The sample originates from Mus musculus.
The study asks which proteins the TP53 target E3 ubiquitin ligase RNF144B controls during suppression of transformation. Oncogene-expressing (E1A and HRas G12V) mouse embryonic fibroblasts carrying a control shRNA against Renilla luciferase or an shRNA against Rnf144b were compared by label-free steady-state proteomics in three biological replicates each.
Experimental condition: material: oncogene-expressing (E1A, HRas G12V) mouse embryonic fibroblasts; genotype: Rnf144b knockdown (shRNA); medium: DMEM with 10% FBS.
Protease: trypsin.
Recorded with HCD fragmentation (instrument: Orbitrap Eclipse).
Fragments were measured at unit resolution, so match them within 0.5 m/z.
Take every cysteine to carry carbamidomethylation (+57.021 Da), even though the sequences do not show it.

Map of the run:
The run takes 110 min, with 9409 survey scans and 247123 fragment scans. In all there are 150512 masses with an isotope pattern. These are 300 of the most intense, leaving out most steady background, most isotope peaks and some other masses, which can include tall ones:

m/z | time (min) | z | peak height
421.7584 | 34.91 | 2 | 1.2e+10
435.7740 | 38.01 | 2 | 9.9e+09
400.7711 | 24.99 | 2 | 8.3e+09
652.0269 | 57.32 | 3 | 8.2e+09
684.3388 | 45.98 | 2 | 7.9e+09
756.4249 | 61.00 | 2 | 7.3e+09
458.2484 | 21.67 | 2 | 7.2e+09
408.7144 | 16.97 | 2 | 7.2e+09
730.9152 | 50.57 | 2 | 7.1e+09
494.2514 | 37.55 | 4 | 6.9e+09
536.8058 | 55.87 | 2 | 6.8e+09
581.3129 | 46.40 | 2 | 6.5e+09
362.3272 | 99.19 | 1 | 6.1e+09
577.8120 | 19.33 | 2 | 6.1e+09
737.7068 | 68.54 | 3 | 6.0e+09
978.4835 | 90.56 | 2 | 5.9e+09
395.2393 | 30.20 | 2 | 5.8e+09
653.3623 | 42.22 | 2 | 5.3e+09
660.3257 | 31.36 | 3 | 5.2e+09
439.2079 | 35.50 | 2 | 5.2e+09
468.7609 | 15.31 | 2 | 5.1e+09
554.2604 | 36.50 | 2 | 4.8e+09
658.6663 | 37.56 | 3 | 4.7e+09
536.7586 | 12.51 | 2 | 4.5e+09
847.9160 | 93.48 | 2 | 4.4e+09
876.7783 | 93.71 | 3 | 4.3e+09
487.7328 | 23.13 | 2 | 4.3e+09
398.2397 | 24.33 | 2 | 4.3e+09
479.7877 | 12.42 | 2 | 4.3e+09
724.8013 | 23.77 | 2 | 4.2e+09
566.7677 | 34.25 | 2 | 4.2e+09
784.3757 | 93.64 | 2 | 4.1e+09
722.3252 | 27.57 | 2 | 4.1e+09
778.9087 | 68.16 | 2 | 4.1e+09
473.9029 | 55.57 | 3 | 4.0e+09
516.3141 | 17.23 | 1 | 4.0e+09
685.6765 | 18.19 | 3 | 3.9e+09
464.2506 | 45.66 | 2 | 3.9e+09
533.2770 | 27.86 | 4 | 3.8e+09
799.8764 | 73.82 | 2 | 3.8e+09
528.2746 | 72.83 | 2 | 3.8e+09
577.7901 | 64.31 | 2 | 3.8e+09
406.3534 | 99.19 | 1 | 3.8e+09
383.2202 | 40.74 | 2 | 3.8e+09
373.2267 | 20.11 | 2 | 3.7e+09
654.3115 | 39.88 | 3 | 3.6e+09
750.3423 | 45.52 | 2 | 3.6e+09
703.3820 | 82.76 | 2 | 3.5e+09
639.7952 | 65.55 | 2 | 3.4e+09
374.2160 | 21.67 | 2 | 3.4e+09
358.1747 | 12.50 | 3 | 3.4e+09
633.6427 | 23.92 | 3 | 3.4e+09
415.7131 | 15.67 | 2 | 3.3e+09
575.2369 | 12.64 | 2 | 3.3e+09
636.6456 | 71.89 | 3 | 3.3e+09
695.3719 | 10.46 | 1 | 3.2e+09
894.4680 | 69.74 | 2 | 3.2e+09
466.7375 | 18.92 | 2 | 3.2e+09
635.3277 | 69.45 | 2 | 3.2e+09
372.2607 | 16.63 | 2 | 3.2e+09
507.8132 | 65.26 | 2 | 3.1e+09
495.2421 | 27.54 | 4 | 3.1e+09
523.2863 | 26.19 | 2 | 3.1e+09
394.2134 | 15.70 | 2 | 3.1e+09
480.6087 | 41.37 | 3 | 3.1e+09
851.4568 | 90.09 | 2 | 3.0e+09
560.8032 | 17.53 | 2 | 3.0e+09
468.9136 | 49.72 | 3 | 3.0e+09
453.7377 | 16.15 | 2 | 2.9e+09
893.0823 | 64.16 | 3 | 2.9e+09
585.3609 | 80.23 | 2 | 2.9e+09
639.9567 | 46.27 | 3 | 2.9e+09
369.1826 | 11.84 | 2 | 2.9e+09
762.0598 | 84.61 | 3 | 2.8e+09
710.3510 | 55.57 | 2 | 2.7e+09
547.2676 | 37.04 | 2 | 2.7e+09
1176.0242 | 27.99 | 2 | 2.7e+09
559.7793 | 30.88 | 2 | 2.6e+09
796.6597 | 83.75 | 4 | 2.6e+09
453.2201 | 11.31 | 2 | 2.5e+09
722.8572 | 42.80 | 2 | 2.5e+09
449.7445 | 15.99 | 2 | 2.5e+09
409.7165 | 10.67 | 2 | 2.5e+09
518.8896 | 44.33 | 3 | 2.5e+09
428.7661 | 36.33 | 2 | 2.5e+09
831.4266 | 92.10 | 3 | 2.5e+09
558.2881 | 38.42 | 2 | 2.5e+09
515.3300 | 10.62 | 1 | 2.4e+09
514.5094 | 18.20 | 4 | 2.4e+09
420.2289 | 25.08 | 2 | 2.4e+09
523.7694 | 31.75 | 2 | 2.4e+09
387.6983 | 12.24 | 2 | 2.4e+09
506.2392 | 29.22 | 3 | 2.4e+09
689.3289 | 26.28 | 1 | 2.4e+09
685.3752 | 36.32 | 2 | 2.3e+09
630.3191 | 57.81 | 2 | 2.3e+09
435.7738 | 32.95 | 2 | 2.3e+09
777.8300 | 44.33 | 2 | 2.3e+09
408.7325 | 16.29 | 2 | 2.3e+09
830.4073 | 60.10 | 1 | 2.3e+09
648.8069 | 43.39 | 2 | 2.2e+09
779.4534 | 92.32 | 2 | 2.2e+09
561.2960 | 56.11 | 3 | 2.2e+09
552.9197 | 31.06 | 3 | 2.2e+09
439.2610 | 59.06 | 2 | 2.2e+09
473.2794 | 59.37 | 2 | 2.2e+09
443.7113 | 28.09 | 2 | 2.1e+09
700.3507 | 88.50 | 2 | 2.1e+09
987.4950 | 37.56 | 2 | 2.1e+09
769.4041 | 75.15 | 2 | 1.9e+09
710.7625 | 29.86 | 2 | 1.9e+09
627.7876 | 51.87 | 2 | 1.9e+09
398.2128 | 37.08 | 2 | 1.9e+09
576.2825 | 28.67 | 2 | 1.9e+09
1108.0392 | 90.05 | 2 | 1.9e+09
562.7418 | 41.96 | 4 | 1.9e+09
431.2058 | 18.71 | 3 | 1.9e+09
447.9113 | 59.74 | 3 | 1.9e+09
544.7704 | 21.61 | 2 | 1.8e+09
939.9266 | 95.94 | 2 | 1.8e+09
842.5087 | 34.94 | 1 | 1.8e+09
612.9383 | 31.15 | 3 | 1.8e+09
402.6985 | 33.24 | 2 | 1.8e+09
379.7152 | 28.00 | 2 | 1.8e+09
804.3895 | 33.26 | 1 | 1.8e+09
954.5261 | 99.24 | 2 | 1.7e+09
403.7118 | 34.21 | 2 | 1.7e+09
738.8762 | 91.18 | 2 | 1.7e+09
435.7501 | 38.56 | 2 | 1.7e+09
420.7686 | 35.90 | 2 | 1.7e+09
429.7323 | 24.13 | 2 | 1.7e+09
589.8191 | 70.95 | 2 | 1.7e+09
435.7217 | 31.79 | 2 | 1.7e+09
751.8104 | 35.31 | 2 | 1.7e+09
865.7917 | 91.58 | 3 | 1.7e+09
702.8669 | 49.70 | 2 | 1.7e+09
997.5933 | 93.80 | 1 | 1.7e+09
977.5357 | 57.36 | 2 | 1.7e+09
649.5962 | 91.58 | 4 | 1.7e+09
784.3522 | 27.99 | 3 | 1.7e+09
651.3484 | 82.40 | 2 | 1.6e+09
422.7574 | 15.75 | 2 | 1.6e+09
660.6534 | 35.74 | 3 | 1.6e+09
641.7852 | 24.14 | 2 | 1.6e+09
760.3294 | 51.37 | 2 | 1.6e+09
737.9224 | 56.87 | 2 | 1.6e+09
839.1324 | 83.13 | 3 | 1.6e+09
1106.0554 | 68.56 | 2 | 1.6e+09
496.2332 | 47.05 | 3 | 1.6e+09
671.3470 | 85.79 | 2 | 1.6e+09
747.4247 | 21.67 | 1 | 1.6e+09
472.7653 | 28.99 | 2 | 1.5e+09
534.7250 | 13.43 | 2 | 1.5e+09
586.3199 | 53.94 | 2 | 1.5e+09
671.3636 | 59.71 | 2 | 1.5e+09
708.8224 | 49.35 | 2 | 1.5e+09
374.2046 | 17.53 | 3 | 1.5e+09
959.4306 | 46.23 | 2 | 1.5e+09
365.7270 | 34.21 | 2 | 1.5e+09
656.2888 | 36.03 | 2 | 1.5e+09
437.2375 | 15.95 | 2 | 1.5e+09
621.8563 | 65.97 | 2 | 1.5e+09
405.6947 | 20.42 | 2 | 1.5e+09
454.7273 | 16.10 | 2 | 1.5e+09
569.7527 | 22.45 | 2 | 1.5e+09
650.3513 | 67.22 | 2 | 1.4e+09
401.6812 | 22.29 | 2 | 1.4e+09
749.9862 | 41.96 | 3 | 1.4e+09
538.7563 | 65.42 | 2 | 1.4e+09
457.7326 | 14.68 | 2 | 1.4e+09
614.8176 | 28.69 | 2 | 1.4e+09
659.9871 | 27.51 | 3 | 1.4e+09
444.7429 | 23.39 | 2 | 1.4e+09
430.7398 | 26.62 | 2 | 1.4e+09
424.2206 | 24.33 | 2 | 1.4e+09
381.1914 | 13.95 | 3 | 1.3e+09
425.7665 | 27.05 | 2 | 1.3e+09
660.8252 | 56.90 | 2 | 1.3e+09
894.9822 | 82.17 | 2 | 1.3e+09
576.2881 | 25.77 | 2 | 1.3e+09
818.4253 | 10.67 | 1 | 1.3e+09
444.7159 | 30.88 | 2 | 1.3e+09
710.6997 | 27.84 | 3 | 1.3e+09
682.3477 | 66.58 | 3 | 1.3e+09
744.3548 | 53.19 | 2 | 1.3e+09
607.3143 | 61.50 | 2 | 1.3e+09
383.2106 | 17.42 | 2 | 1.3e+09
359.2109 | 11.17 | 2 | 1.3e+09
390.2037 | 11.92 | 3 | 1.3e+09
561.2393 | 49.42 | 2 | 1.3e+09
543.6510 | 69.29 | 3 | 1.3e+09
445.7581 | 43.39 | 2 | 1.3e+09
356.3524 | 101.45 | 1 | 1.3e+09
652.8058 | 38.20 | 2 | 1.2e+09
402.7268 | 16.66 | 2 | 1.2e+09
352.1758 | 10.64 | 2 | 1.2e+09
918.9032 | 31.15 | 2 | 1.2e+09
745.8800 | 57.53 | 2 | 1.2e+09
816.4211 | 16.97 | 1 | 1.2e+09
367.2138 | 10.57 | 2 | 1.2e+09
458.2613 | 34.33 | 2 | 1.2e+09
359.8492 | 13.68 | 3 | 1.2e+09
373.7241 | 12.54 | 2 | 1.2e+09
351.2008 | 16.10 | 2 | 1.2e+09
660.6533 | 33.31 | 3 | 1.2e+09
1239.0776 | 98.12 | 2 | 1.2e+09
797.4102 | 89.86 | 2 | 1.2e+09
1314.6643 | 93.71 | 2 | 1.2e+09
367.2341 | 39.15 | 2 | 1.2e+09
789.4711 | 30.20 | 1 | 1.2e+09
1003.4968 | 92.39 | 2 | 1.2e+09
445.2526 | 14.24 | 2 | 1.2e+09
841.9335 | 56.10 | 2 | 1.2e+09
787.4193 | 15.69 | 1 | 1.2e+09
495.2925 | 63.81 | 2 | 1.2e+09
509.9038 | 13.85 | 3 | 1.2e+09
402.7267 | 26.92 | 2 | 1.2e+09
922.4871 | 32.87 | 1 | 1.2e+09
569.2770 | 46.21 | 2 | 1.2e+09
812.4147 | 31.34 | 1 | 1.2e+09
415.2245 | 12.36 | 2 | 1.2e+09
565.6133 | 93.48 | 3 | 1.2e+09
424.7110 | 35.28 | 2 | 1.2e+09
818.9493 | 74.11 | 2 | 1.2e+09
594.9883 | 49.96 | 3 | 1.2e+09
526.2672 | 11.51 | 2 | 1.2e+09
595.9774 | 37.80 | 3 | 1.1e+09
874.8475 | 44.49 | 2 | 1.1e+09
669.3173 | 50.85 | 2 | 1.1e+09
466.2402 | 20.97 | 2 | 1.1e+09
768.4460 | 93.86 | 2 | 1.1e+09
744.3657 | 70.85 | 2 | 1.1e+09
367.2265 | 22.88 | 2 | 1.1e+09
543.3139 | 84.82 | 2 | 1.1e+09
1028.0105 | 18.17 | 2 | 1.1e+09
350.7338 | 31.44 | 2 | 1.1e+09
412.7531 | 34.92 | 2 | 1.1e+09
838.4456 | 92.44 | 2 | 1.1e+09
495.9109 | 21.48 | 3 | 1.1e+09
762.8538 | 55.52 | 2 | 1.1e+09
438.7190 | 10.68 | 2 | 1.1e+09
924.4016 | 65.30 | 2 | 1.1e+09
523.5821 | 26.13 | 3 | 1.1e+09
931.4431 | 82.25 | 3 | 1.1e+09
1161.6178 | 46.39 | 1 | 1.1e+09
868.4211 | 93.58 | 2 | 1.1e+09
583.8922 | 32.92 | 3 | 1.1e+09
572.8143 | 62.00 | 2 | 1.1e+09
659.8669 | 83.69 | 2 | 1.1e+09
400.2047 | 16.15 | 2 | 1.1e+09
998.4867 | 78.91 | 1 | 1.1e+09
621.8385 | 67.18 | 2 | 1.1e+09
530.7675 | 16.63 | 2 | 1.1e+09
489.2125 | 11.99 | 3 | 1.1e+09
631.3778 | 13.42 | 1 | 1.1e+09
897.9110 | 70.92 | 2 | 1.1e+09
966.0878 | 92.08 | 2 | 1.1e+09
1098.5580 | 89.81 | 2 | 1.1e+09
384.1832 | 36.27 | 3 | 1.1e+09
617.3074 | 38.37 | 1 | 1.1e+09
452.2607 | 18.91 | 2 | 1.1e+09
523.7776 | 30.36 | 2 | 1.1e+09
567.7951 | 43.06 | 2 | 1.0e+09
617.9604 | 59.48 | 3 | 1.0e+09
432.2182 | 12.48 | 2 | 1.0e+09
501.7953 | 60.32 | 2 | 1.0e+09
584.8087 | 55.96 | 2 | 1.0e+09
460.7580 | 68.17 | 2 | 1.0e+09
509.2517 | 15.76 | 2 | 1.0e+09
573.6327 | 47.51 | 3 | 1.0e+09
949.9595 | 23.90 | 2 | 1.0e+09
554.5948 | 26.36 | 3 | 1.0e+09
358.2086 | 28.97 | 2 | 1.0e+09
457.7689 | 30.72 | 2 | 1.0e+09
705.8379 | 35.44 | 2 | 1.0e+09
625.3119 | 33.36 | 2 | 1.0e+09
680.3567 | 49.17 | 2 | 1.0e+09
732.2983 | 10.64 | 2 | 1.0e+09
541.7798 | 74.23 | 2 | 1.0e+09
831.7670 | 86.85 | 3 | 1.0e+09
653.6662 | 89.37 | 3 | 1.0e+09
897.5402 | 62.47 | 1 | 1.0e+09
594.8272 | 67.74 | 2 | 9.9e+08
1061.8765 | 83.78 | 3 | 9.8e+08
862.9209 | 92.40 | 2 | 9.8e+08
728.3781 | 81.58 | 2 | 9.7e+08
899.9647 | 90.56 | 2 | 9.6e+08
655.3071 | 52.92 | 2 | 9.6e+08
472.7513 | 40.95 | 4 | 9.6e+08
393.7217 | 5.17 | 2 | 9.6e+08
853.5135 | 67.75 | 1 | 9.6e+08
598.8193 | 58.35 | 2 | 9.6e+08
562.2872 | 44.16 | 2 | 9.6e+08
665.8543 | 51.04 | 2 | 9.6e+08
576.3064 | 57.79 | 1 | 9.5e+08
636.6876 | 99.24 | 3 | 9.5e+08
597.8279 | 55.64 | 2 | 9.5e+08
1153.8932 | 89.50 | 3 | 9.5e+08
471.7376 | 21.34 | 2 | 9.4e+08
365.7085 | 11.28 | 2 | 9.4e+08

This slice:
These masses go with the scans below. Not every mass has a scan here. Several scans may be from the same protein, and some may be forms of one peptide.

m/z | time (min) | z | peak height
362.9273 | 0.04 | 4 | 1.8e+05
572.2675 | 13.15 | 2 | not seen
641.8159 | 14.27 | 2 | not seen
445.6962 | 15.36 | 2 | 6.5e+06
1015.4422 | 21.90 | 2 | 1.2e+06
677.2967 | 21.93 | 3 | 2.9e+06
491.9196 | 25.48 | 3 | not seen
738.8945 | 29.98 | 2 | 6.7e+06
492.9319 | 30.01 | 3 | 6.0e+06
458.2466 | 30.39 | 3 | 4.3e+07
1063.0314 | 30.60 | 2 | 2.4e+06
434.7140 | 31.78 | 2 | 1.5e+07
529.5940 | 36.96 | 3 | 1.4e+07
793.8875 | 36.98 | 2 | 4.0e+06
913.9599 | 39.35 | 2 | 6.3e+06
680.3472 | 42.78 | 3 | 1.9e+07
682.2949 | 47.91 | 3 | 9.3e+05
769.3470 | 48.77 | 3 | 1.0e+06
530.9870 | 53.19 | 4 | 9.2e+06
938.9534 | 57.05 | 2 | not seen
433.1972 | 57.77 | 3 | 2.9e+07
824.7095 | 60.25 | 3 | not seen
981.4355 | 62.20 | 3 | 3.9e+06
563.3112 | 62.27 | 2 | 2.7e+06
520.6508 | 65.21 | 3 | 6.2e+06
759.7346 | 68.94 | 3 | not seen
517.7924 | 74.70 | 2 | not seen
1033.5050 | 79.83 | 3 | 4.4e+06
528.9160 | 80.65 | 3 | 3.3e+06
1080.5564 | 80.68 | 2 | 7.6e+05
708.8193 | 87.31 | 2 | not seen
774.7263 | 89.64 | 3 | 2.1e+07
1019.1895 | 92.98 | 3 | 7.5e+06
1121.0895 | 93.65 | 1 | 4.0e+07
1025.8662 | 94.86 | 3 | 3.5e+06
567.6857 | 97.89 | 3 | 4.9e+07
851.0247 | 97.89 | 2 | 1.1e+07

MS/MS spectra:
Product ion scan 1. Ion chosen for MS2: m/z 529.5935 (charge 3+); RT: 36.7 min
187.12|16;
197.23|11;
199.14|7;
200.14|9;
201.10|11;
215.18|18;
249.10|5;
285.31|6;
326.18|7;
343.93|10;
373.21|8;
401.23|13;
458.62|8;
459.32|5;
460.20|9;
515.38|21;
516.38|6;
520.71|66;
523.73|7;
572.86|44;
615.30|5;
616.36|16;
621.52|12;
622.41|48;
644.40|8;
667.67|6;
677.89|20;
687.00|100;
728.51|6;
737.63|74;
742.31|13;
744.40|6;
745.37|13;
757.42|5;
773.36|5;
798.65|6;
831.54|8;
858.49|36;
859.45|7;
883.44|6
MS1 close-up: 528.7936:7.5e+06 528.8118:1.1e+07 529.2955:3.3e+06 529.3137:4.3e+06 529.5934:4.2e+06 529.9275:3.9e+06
Suggested sequence: LTEVDIDDEERPR - 99%
Identified fragments: 687.00: y11^2, 737.63: y12^2, 622.41: y10^2, 572.86: y9^2, 515.38: y8^2, 677.89: y11-H2O^2, 215.18: b2, 187.12: a2, 401.23: y6^2, 197.23: b2-H2O, 458.62: y7^2 or y11^3, 326.18: b3-H2O, 523.73: p-H2O^3, 883.44: b8-H2O, 728.51: y12-H2O^2

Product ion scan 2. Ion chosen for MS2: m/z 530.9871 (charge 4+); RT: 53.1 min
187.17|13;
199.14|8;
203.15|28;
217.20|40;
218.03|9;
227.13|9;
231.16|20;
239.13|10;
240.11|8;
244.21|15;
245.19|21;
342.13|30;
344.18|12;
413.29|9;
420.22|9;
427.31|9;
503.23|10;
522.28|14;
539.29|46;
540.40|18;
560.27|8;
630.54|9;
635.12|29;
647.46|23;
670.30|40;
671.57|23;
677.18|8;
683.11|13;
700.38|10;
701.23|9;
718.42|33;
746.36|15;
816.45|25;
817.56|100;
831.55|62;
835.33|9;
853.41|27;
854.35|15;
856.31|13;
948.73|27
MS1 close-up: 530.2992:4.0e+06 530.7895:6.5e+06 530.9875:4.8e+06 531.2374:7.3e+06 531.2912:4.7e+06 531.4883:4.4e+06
Suggested sequence: DGGGAHTWAPEDAWMGTHPK - 90%
Identified fragments: 539.29: y5, 670.30: y6, 635.12: y11^2, 853.41: b9, 244.21: y2, 854.35: b9+i, 856.31: y7, 835.33: b9-H2O, 227.13: y2-NH3, 427.31: b9^2

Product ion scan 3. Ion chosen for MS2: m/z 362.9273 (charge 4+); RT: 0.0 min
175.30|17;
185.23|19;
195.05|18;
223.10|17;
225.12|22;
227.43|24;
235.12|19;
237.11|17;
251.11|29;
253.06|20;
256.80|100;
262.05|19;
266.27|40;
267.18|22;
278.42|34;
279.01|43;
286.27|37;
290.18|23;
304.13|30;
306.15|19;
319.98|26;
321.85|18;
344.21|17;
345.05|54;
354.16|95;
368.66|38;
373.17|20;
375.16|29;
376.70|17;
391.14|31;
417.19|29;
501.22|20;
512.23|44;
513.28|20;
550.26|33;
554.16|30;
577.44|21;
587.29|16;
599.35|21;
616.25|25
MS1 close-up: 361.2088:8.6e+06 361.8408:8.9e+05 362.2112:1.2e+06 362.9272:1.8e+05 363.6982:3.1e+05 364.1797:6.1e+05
Suggested sequence: RESQDPHSIHDK - 99%
Identified fragments: 256.80: y4^2, 512.23: y4, 368.66: y6^2, 286.27: b2, 251.11: b4^2, 616.25: b5, 599.35: y5, 373.17: b3, 501.22: b4, 513.28: y4+i, 262.05: y2

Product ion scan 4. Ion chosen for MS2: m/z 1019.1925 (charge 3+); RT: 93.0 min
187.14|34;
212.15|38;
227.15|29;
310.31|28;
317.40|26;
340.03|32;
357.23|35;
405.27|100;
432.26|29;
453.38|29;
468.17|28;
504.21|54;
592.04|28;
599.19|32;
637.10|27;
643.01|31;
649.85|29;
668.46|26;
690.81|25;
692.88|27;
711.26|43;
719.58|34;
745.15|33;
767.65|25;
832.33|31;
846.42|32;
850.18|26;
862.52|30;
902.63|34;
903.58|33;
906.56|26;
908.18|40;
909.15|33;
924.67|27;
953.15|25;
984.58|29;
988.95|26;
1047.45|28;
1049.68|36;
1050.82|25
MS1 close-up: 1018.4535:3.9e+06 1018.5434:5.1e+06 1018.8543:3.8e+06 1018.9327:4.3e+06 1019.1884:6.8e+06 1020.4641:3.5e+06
Suggested sequence: none found

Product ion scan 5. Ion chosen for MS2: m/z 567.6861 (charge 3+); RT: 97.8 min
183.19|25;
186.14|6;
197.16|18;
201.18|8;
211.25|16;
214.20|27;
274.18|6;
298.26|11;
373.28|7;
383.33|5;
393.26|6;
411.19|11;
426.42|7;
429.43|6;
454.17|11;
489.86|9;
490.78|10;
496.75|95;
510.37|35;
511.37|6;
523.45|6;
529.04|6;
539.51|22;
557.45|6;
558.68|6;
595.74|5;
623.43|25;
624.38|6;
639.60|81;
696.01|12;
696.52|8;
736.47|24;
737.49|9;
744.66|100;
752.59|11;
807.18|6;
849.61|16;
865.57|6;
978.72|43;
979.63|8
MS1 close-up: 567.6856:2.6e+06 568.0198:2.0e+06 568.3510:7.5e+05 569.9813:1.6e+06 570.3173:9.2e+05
Suggested sequence: VNPLSLVEIILHVVR - 99%
Identified fragments: 744.66: y13^2, 496.75: y13^3, 639.60: y11^2, 978.72: y8, 510.37: y4, 214.20: b2, 623.43: y5, 736.47: y6, 539.51: y9^2, 197.16: b2-NH3, 849.61: y7, 696.01: y12^2, 737.49: y6+i, 489.86: y8^2, 979.63: y8+i, 373.28: y3, 186.14: a2, 511.37: b5, 274.18: y2

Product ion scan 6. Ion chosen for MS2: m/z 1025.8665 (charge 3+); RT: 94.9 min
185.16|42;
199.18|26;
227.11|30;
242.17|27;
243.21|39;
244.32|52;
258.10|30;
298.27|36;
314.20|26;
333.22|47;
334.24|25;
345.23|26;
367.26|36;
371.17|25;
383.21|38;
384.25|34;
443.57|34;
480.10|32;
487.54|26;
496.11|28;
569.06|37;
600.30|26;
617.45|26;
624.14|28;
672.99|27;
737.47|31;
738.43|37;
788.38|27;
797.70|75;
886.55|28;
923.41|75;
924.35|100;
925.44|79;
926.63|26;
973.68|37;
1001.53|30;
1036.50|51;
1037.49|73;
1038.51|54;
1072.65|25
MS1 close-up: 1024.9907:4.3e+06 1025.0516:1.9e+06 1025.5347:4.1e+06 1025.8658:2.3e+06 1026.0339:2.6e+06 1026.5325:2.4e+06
Suggested sequence: LRELFDQAVSNAPCIVFIDEIDAITPK isolated at M+1 - 90%
Identified fragments: 1037.49: b18^2, 244.32: y2, 973.68: b8, 737.47: y13^2, 1001.53: y9, 886.55: y8, 242.17: a2, 672.99: b12^2, 487.54: b8^2, 345.23: y3, 1072.65: b9

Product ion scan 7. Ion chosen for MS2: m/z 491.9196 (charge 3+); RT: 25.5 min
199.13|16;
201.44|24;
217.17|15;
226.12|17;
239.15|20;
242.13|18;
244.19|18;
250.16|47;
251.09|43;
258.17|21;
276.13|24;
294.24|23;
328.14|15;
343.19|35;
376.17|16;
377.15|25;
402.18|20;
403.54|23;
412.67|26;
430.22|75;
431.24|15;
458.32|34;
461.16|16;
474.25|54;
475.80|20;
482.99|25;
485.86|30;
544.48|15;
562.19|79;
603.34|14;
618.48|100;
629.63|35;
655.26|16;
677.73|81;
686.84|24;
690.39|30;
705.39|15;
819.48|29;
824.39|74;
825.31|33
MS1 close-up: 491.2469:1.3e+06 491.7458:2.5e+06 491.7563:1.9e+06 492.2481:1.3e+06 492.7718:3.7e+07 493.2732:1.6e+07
Suggested sequence: RSWPQESNLTQK - 99%
Identified fragments: 430.22: b3, 474.25: y8^2, 690.39: y6, 819.48: y7, 258.17: y2-NH3, 402.18: a3, 244.19: b2, 226.12: b2-H2O, 376.17: y3, 655.26: b5, 431.24: b3+i, 328.14: b5^2, 603.34: y5

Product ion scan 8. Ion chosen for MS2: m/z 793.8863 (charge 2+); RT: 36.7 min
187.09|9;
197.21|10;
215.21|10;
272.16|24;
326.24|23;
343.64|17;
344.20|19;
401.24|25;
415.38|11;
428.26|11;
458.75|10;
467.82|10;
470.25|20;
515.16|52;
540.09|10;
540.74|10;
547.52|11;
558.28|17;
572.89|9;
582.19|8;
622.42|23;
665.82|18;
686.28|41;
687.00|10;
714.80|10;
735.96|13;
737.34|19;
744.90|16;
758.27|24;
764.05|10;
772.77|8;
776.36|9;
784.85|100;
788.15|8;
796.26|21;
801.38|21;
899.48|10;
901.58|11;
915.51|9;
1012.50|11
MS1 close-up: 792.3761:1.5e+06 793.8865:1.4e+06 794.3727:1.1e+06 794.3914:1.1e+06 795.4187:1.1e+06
Same neutral mass as scan 1, in a different charge state and at about the same time. Shared peaks include scan 1's b2, y6^2, y8^2, y9^2, y10^2, y11^2 and y12^2.
Suggested sequence: LTEVDIDDEERPR - 99%
Identified fragments: 784.85: p-H2O^2, 515.16: y8^2, 686.28: y5, 401.24: y6^2, 272.16: y2, 622.42: y10^2, 326.24: b3-H2O, 801.38: y6, 344.20: b3, 737.34: y12^2, 558.28: b5, 428.26: y3, 1012.50: y8-NH3 or b9-H2O, 458.75: y7^2, 197.21: b2-H2O, 215.21: b2, 687.00: y11^2, 187.09: a2, 572.89: y9^2

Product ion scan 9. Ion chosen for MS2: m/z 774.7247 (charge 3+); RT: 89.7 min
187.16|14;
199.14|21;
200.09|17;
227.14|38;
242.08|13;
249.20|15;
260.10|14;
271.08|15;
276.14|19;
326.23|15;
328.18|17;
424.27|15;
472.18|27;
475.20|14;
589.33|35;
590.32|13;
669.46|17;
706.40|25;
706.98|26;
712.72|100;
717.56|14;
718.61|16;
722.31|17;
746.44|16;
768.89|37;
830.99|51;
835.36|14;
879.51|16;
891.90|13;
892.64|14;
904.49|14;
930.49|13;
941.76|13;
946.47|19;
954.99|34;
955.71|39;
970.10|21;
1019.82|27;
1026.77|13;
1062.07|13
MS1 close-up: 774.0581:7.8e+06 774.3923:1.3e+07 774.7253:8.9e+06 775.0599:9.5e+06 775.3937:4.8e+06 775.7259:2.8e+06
Suggested sequence: QAALGVMQMVEDTLIEHAHTK - 90%
Identified fragments: 768.89: p-H2O^3, 970.10: y17^2, 722.31: y6, 271.08: b3, 424.27: b5-NH3, 835.36: y7, 941.76: y16^2, 1062.07: y19^2, 891.90: y15^2, 1026.77: y18^2, 930.49: b9 or y8-H2O

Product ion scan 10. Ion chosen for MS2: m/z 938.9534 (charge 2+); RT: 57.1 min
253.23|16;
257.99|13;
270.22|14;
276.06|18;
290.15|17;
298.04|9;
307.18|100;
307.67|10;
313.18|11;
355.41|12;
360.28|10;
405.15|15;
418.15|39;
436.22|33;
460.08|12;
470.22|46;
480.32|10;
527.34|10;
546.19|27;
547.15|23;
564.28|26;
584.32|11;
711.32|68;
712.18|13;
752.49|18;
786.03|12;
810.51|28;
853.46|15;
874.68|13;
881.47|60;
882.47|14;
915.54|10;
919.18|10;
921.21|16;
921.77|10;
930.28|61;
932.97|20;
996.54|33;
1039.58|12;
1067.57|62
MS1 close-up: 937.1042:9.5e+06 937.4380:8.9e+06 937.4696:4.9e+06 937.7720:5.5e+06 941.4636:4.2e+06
Suggested sequence: LRAEGPQEWVFQECK - 99%
Identified fragments: 307.18: y2, 711.32: y5, 1067.57: b9, 930.28: p-H2O^2, 881.47: b8, 470.22: b4, 996.54: y7, 436.22: y3, 810.51: y6, 546.19: y4-H2O, 564.28: y4, 752.49: b7, 290.15: y2-NH3, 253.23: b2-NH3, 853.46: a8, 270.22: b2, 712.18: y5+i, 1039.58: a9, 786.03: b13^2, 313.18: a3, 527.34: b5

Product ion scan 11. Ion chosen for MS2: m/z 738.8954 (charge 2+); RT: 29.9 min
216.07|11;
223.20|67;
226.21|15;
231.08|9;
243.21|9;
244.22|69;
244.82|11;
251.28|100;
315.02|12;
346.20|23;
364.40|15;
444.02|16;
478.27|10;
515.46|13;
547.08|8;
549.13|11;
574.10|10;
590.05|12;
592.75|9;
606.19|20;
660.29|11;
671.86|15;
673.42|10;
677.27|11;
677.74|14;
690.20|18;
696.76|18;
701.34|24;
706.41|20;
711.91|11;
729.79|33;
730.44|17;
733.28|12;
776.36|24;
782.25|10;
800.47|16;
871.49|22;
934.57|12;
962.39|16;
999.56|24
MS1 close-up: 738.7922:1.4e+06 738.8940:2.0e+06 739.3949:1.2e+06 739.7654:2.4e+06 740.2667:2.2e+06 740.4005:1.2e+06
Suggested sequence: HLLNQAVGEEAAPK - 99%
Identified fragments: 251.28: b2, 244.22: y2, 223.20: a2, 729.79: p-H2O^2, 999.56: y10, 776.36: b7, 701.34: y7, 346.20: b3-H2O, 871.49: y9, 606.19: b5, 800.47: y8, 962.39: b9, 226.21: y2-H2O, 364.40: b3, 515.46: y5, 315.02: y3, 677.27: b6, 660.29: b6-NH3, 478.27: b4

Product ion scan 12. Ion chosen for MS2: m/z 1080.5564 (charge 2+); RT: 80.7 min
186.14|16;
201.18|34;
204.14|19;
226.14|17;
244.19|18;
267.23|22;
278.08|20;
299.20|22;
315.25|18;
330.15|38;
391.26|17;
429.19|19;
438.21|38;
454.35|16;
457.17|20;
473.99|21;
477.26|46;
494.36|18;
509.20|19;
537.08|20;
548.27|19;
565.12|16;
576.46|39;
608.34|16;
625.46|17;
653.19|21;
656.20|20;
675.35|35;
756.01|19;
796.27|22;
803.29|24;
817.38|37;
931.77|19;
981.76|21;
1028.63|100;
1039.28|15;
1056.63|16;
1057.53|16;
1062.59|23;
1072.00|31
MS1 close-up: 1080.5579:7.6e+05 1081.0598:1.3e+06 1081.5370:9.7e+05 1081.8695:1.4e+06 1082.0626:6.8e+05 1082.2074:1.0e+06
Suggested sequence: AEEFVVLSQEPSVSETIAPK - 90%
Identified fragments: 1028.63: y10, 477.26: b4, 576.46: b5, 330.15: b3, 675.35: b6, 201.18: b2, 1072.00: p-H2O^2, 548.27: a5, 244.19: y2, 315.25: y3, 226.14: y2-H2O

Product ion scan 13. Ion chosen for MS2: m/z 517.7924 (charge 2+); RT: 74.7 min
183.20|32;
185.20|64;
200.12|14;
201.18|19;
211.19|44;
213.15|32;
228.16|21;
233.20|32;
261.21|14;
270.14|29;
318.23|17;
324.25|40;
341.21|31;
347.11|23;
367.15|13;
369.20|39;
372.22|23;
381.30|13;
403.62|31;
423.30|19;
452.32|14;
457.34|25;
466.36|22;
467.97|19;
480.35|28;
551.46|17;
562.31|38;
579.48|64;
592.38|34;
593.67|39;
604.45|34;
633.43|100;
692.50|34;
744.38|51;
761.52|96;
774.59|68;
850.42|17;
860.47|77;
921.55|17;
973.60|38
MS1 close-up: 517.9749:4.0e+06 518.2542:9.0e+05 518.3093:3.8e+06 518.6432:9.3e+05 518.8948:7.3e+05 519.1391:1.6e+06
Suggested sequence: LFGIFPQGR - 99%
Identified fragments: 860.47: b8, 774.59: y7, 604.45: y5, 233.20: a2, 457.34: y4, 318.23: b3, 921.55: y8, 261.21: b2

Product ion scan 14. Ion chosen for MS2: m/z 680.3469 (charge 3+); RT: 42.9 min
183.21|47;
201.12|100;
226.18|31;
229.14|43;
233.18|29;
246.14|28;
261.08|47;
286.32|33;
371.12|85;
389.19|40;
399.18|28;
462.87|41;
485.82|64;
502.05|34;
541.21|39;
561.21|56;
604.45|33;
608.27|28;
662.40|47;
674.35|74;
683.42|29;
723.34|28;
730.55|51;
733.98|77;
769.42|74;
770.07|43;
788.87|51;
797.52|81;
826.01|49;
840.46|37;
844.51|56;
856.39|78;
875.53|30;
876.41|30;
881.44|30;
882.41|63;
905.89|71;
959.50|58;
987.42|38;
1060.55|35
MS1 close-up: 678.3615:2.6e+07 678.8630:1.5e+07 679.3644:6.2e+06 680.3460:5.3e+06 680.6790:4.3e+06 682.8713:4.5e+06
Suggested sequence: EVCLATEKPTIN[Deamidated]GEAIHR - 70%
Identified fragments: 201.12: a2, 797.52: y7, 733.98: y13^2, 674.35: b6, 769.42: y14^2, 905.89: y16^2, 826.01: y15^2, 229.14: b2, 389.19: b3, 604.45: y16^3, 683.42: y12^2, 399.18: y7^2, 608.27: y5-NH3

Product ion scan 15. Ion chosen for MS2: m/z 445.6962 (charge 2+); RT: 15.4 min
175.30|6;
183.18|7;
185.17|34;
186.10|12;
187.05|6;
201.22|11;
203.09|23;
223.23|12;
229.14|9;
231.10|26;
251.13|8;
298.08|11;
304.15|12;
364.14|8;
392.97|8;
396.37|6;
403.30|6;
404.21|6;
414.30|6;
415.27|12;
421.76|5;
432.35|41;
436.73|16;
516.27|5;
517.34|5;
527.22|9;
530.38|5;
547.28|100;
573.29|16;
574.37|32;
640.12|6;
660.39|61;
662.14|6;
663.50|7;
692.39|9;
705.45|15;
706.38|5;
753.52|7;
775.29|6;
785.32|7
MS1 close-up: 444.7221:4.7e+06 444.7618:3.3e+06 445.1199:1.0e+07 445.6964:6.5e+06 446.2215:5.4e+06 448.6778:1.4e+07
Suggested sequence: DDLDQER - 99%
Identified fragments: 547.28: y4, 660.39: y5, 432.35: y3, 231.10: b2, 203.09: a2, 436.73: p-H2O^2, 415.27: y3-NH3, 304.15: y2, 414.30: y3-H2O, 175.30: y1, 775.29: y6

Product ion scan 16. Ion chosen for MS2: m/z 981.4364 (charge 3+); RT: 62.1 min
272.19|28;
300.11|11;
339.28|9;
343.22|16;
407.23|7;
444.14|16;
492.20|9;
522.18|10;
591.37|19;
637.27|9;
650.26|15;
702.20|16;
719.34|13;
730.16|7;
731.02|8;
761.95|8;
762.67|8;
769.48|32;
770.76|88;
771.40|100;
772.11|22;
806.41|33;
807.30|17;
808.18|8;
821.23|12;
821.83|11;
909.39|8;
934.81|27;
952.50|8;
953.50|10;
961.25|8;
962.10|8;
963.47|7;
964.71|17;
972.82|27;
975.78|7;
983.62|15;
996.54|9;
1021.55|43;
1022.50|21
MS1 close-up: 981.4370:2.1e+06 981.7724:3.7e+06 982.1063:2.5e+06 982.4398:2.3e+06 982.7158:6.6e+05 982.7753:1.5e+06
Suggested sequence: GGYDGYRPSFSNTPN[Deamidated]SGYSQSQFTAPR - 25% or GGYDGYRPSFSN[Deamidated]TPNSGYSQSQFTAPR - 10%
Too few site-determining ions to place the modification firmly.
Identified fragments, taking the likeliest candidate: 770.76: y14^2, 1021.55: y9, 806.41: y7, 769.48: b7, 272.19: y2, 1022.50: y9+i, 591.37: y5, 807.30: y7+i, 444.14: y4, 343.22: y3, 719.34: y6, 821.23: y15^2, 953.50: b9, 952.50: b18-H2O^2, 761.95: y14-H2O^2, 961.25: b18^2, 975.78: p-H2O^3

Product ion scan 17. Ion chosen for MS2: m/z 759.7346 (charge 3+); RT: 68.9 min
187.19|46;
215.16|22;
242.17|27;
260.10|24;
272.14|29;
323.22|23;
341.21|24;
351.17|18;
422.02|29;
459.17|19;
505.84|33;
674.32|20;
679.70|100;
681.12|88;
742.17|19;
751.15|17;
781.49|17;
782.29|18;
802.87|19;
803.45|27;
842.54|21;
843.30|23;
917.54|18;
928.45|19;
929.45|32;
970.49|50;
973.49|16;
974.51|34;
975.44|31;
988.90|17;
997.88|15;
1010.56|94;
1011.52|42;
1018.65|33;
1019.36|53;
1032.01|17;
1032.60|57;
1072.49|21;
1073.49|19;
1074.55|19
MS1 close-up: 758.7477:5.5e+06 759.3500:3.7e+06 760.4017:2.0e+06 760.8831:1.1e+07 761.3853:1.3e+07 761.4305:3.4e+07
Suggested sequence: TLSGAQDPFPGPVPAPLEEARK - 90%
Identified fragments: 1010.56: y9, 681.12: y13^2, 187.19: a2, 1011.52: y9+i, 505.84: y9^2, 422.02: y7^2 or y12^3, 341.21: b4-H2O, 215.16: b2, 842.54: y7, 802.87: y15^2, 917.54: b9, 1032.01: y20^2, 988.90: y19^2

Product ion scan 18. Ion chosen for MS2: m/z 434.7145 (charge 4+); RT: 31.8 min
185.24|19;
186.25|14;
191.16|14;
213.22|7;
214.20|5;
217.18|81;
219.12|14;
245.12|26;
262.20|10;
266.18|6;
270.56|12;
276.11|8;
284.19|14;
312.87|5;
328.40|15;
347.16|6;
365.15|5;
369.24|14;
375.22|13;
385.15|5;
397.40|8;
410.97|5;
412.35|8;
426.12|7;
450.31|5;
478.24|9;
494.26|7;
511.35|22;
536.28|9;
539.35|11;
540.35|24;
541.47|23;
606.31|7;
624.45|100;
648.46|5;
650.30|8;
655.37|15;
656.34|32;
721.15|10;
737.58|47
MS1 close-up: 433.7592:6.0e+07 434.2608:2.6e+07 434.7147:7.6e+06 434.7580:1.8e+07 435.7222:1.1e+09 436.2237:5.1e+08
Suggested sequence: not identified

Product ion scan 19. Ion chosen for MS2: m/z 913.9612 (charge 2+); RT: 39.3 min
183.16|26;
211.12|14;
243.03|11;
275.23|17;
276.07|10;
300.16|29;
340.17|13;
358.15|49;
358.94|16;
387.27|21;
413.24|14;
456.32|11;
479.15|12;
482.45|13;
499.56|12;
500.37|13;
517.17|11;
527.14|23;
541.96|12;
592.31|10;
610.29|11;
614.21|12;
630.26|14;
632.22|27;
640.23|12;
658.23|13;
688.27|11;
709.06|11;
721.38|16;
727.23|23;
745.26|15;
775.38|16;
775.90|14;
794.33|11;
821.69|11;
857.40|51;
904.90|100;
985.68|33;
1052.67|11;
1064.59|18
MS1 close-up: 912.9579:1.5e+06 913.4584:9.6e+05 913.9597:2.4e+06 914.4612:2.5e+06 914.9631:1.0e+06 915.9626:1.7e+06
Suggested sequence: LPSDSSASPPLSQTTPNK - 99%
Identified fragments: 904.90: p-H2O^2, 857.40: y17^2, 358.15: y3, 985.68: y9, 183.16: a2, 727.23: b8-H2O, 1064.59: y10-H2O, 775.38: y7, 745.26: b8, 630.26: a7, 413.24: b4, 211.12: b2, 340.17: y3-H2O, 658.23: b7, 500.37: b5, 541.96: y10^2, 640.23: b7-H2O, 688.27: y6, 243.03: y2-H2O, 1052.67: b11

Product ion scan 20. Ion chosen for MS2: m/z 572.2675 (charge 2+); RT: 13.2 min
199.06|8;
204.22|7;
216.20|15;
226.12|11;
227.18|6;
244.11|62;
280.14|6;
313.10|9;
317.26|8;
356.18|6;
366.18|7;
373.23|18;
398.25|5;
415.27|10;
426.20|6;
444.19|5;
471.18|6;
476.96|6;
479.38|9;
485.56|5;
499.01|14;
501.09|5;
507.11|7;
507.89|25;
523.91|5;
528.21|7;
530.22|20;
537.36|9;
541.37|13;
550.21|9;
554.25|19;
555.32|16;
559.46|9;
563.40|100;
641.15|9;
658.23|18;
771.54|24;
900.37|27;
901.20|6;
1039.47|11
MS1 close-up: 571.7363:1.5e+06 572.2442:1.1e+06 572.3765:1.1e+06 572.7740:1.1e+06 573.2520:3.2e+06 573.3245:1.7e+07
Suggested sequence: NEELQGNDPK - 99%
Identified fragments: 563.40: p-H2O^2, 244.11: y2 or b2, 900.37: b8 or y8, 771.54: y7, 530.22: y5, 658.23: y6, 373.23: b3, 216.20: a2, 226.12: y2-H2O or b2-H2O, 356.18: b3-NH3

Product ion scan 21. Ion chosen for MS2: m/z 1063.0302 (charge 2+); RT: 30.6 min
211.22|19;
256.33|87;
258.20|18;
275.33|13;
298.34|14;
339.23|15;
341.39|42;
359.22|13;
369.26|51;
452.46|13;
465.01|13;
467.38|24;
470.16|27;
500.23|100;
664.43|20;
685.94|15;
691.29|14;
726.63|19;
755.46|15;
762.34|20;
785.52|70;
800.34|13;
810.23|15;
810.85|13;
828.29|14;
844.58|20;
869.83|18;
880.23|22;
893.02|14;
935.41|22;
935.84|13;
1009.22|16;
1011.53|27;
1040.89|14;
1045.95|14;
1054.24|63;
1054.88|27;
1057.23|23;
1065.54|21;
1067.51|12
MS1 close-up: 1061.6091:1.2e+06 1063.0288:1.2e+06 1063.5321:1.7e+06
Suggested sequence: AALLTQQADSPEDREPQQK - 90%
Identified fragments: 500.23: y4, 256.33: b3, 785.52: y6, 1054.24: p-H2O^2, 369.26: b4, 341.39: a4, 470.16: b5, 1011.53: y8-H2O, 935.41: y16^2, 726.63: b7, 258.20: y2-NH3, 275.33: y2, 452.46: b5-H2O

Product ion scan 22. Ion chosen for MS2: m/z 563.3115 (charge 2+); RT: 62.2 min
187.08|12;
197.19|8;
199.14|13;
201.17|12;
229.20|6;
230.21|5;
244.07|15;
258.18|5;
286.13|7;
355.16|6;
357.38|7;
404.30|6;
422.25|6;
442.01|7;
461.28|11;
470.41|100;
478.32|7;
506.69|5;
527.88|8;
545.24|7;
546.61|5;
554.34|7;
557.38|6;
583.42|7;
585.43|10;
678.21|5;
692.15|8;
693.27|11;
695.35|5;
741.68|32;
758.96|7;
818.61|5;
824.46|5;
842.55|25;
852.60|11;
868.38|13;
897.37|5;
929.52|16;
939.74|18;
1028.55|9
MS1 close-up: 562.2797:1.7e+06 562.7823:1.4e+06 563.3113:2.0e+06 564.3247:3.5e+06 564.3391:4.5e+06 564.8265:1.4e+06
Suggested sequence: ADPTGVLDLPK - 99%
Identified fragments: 470.41: y9^2, 741.68: y7, 842.55: y8, 939.74: y9, 244.07: y2, 187.08: b2, 461.28: y9-H2O^2, 585.43: y5, 527.88: y10^2, 357.38: y3, 554.34: p-H2O^2, 824.46: y8-H2O

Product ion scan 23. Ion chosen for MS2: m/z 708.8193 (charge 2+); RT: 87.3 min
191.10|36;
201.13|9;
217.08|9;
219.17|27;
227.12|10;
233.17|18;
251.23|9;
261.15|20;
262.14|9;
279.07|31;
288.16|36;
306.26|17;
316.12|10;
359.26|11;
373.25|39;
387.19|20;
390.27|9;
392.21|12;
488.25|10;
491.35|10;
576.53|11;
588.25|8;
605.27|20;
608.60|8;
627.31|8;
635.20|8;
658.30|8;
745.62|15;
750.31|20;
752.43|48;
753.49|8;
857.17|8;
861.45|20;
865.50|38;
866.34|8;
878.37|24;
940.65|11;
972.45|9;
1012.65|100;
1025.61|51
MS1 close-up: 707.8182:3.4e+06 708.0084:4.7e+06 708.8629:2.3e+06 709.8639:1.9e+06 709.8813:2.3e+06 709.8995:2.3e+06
Suggested sequence: YDIFQDFDPEK - 99%
Identified fragments: 1025.61: y8, 373.25: y3, 279.07: b2, 878.37: y7, 861.45: y7-NH3, 261.15: b2-H2O, 750.31: y6, 392.21: b3, 488.25: y4, 251.23: a2, 635.20: y5, 627.31: y10^2

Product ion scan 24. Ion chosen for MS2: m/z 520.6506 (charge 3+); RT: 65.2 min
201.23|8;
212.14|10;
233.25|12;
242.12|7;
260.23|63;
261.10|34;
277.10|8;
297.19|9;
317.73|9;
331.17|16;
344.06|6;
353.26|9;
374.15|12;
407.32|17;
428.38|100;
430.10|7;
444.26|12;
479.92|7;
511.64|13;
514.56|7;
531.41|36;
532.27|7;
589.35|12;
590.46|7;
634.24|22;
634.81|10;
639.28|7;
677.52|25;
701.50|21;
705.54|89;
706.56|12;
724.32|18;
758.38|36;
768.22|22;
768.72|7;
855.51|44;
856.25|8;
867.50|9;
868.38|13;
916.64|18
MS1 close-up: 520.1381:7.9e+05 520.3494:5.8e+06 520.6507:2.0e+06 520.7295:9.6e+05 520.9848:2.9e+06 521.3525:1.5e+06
Suggested sequence: RPPLGLAPGGLSLVGR - 99%
Identified fragments: 428.38: y9^2, 705.54: b7, 855.51: y9, 531.41: y5, 758.38: y8, 677.52: a7, 701.50: y7, 916.64: b10, 331.17: y3, 706.56: b7+i, 444.26: y4, 317.73: b6^2, 353.26: b7^2, 532.27: y5+i, 430.10: b9^2

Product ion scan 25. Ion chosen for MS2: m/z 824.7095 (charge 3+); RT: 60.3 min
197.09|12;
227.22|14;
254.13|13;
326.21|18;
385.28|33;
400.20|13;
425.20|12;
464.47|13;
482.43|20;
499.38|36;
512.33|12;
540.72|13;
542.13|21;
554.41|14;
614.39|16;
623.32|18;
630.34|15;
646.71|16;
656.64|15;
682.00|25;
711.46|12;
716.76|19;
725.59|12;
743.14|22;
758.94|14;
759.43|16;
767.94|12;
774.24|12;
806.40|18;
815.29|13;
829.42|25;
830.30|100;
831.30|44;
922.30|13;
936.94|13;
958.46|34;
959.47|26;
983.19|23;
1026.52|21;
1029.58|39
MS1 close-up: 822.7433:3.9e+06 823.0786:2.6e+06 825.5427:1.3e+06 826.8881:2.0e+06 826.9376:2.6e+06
Suggested sequence: RNEDDEAPVGVEMAENTDNPLR isolated at M+1 - 99%
Identified fragments: 830.30: b7, 831.30: b7+i, 1029.58: y9, 499.38: y4, 958.46: y8, 385.28: y3, 959.47: y8+i, 829.42: y7, 1026.52: b9, 759.43: b6, 614.39: y5, 656.64: b12^2, 630.34: b5, 464.47: b8^2, 400.20: b3, 254.13: b2-NH3

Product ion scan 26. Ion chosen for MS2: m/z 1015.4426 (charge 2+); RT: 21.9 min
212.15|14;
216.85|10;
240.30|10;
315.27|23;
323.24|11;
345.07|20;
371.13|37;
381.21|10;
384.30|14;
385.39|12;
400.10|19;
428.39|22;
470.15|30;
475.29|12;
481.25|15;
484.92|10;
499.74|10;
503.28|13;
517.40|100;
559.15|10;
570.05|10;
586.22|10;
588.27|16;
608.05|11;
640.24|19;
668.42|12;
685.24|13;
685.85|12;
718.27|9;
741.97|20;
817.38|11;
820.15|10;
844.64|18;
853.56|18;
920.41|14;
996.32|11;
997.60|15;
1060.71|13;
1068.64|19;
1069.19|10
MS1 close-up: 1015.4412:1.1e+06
Suggested sequence: SQEGTAEIPAECQEEHSK - 90%
Identified fragments: 371.13: y3, 345.07: b3, 685.24: b7-H2O, 503.28: b5, 475.29: a5, 608.05: y10^2, 559.15: y9^2

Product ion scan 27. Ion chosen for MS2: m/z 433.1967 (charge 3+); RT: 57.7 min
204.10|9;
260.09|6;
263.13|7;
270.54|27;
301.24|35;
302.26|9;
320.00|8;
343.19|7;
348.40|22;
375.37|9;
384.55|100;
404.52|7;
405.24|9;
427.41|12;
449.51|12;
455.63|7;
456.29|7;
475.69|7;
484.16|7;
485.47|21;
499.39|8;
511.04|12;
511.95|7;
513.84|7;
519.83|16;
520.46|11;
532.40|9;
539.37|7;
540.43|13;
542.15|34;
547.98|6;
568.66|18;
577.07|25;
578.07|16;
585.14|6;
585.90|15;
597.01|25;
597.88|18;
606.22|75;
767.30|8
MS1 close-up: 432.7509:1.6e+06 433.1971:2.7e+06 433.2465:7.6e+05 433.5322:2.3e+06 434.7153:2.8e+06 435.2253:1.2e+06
Suggested sequence: unknown

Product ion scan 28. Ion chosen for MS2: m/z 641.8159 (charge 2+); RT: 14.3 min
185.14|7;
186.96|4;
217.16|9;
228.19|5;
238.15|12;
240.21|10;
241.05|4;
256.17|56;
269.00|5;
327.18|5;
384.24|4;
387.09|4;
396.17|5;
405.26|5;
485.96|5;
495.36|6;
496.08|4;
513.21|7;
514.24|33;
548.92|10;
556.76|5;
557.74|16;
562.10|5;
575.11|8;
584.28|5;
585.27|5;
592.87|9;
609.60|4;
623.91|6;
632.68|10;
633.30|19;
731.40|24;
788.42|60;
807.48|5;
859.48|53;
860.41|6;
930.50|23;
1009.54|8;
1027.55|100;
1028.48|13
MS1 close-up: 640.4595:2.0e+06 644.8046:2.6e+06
Suggested sequence: PASPAAGPTQEEK - 99%
Identified fragments: 1027.55: y10, 788.42: y7, 256.17: b3, 859.48: y8, 514.24: y10^2, 731.40: y6, 930.50: y9, 557.74: y11^2, 1028.48: y10+i, 238.15: b3-H2O, 632.68: p-H2O^2, 548.92: y11-H2O^2, 1009.54: y10-H2O, 495.36: b6, 228.19: a3, 396.17: a5, 584.28: y12-H2O^2, 405.26: y3

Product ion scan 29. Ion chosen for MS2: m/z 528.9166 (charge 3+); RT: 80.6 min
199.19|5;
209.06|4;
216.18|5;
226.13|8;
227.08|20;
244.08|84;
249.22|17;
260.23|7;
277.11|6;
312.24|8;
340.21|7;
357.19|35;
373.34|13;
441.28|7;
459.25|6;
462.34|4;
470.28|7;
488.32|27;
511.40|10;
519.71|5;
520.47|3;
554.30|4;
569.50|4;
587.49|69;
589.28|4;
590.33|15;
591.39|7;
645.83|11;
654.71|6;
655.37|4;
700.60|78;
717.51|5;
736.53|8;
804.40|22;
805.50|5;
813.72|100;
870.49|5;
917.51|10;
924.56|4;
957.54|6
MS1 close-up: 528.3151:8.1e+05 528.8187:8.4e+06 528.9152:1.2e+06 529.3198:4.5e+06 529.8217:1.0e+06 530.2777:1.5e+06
Suggested sequence: LYEN[Deamidated]FISEFEHR - 95%
Identified fragments: 804.40: y6, 249.22: a2, 590.33: y9^2, 645.83: y10-H2O^2, 917.51: y7, 736.53: y11^2, 312.24: y2, 441.28: y3, 277.11: b2, 459.25: y7^2, 717.51: y5, 805.50: y6+i

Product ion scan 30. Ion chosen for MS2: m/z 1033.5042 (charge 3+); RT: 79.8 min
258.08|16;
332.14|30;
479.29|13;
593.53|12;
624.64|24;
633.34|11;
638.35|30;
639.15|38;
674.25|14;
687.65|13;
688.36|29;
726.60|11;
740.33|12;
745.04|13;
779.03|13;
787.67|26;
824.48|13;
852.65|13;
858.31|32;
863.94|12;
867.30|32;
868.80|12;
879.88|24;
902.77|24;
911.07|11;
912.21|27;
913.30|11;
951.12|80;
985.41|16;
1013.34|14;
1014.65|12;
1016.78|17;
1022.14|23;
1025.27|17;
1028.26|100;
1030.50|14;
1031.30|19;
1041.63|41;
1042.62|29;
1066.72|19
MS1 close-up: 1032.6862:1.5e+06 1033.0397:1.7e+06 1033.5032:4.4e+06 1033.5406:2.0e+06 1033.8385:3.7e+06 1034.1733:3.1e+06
Suggested sequence: EVLADRPLFPHVLCHN[Deamidated]CAVEFNFGQK - 40%
Identified fragments: 1041.63: b9, 638.35: b11^2, 332.14: y3, 1042.62: b9+i, 258.08: y2-NH3, 1030.50: b17^2, 824.48: b14^2, 479.29: y4, 687.65: b17^3 or b12^2, 593.53: y5, 740.33: y6, 726.60: y12^2

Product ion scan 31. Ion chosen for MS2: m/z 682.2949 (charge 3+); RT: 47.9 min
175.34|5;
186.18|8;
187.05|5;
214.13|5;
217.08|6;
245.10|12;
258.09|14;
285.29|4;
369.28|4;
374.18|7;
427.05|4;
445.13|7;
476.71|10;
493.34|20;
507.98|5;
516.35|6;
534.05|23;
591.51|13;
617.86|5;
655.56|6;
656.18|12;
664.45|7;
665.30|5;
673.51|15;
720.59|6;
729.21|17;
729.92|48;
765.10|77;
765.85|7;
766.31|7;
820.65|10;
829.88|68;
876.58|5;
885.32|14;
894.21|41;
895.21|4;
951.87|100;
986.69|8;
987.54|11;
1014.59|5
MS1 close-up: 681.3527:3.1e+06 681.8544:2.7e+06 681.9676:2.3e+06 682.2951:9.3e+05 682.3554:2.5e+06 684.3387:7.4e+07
Suggested sequence: AADEEAFEDN[Deamidated]SEEYIRR - 90%
Identified fragments: 951.87: y15^2, 765.10: y12^2, 829.88: y13^2, 729.92: y11^2, 894.21: y14^2, 534.05: y8^2, 885.32: y14-H2O^2, 258.09: b3, 656.18: y10^2, 987.54: y16^2, 476.71: y7^2, 516.35: b5

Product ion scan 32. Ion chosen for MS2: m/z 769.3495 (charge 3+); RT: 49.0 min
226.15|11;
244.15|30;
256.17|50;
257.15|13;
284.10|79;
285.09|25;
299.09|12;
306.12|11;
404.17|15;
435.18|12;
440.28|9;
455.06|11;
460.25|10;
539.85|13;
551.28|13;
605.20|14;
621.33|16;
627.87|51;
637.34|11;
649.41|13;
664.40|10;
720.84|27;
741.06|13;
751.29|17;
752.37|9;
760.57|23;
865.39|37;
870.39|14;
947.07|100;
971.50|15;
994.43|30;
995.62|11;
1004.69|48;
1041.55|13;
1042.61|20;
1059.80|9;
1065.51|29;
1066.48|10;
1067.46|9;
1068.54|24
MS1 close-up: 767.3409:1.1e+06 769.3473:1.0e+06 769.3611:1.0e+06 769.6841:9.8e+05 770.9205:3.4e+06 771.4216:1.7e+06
Suggested sequence: AVQDPARDPQYAESEVDEMR - 99%
Identified fragments: 947.07: y16^2, 256.17: b5^2, 1004.69: y17^2, 865.39: y7, 994.43: y8, 1065.51: y9, 1068.54: y18^2, 621.33: b11^2, 539.85: b10^2, 649.41: y5, 435.18: y3, 299.09: b3, 306.12: y2, 995.62: y8+i

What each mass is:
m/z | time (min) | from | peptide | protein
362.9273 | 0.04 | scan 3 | RESQDPHSIHDK | Tnks1bp1
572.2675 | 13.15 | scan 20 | NEELQGNDPK | Zmym2
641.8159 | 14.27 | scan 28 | PASPAAGPTQEEK | Ep400
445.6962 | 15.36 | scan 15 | DDLDQER | Nsrp1
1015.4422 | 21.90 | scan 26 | SQEGTAEIPAECQEEHSK | Tnks1bp1
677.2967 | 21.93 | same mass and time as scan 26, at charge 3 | SQEGTAEIPAECQEEHSK | Tnks1bp1
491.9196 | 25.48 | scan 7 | RSWPQESNLTQK | Ncapd3
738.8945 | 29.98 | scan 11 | HLLNQAVGEEAAPK | Nsrp1
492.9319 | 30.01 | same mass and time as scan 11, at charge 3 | HLLNQAVGEEAAPK | Nsrp1
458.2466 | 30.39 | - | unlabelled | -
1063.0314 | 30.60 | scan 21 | AALLTQQADSPEDREPQQK | Elac2
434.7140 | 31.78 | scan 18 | unlabelled | -
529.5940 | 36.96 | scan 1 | LTEVDIDDEERPR | Cwc27
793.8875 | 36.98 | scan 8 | LTEVDIDDEERPR | Cwc27
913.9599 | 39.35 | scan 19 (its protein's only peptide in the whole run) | LPSDSSASPPLSQTTPNK | Eya3 (rests on one peptide)
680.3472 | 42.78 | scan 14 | EVCLATEKPTIN[Deamidated]GEAIHR (uncertain) | Msh6, if the peptide is right
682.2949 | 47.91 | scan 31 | AADEEAFEDN[Deamidated]SEEYIRR | Cse1l
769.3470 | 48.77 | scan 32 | AVQDPARDPQYAESEVDEMR | Dync2li1
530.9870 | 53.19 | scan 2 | DGGGAHTWAPEDAWMGTHPK | Tsen15
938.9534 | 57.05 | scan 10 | LRAEGPQEWVFQECK | Ide
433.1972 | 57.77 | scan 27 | unlabelled | -
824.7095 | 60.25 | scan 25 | RNEDDEAPVGVEMAENTDNPLR isolated at M+1 | Zmym4
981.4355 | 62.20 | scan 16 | GGYDGYRPSFSNTPN[Deamidated]SGYSQSQFTAPR (only a guess) | Caprin1, if the peptide is right
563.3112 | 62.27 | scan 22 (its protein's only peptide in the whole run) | ADPTGVLDLPK | E2f4 (rests on one peptide)
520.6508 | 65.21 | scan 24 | RPPLGLAPGGLSLVGR | Wiz
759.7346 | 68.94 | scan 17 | TLSGAQDPFPGPVPAPLEEARK | Wdr46
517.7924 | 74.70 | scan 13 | LFGIFPQGR | Chka
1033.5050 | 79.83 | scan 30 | EVLADRPLFPHVLCHN[Deamidated]CAVEFNFGQK (only a guess) | Hnrnpu, if the peptide is right
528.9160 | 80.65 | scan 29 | LYEN[Deamidated]FISEFEHR | Psmd13
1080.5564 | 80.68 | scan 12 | AEEFVVLSQEPSVSETIAPK | Ep400
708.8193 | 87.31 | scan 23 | YDIFQDFDPEK | Dync2li1
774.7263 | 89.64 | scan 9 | QAALGVMQMVEDTLIEHAHTK | Ide
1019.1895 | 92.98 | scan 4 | unlabelled | -
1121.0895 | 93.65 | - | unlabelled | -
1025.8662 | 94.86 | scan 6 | LRELFDQAVSNAPCIVFIDEIDAITPK isolated at M+1 | Nvl
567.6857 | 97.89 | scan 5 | VNPLSLVEIILHVVR | Psmd13
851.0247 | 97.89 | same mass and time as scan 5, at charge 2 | VNPLSLVEIILHVVR | Psmd13

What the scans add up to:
- Scans 3 and 26: 2 peptides of 182 kDa tankyrase-1-binding protein (Tnks1bp1, P58871). These scans cover residues 220-237 and 843-854 of its 1720 residues.
- Scans 5 and 29: 2 peptides of 26S proteasome non-ATPase regulatory subunit 13 (Psmd13, Q9WVJ2). These scans cover residues 59-85 of its 376 residues.
- Scans 9 and 10: 2 peptides of Insulin-degrading enzyme (Ide, Q9JHR7). These scans cover residues 401-415 and 736-756 of its 1019 residues.
- Scans 11 and 15: 2 peptides of Nuclear speckle splicing regulatory protein 1 (Nsrp1, Q5NCR9). These scans cover residues 185-198 and 450-456 of its 542 residues.
- Scans 12 and 28: 2 peptides of E1A-binding protein p400 (Ep400, Q8CHI8). These scans cover residues 1648-1660 and 1995-2014 of its 3072 residues.
- Scans 23 and 32: 2 peptides of Cytoplasmic dynein 2 light intermediate chain 1 (Dync2li1, Q8K0T2). These scans cover residues 188-198 and 307-326 of its 351 residues.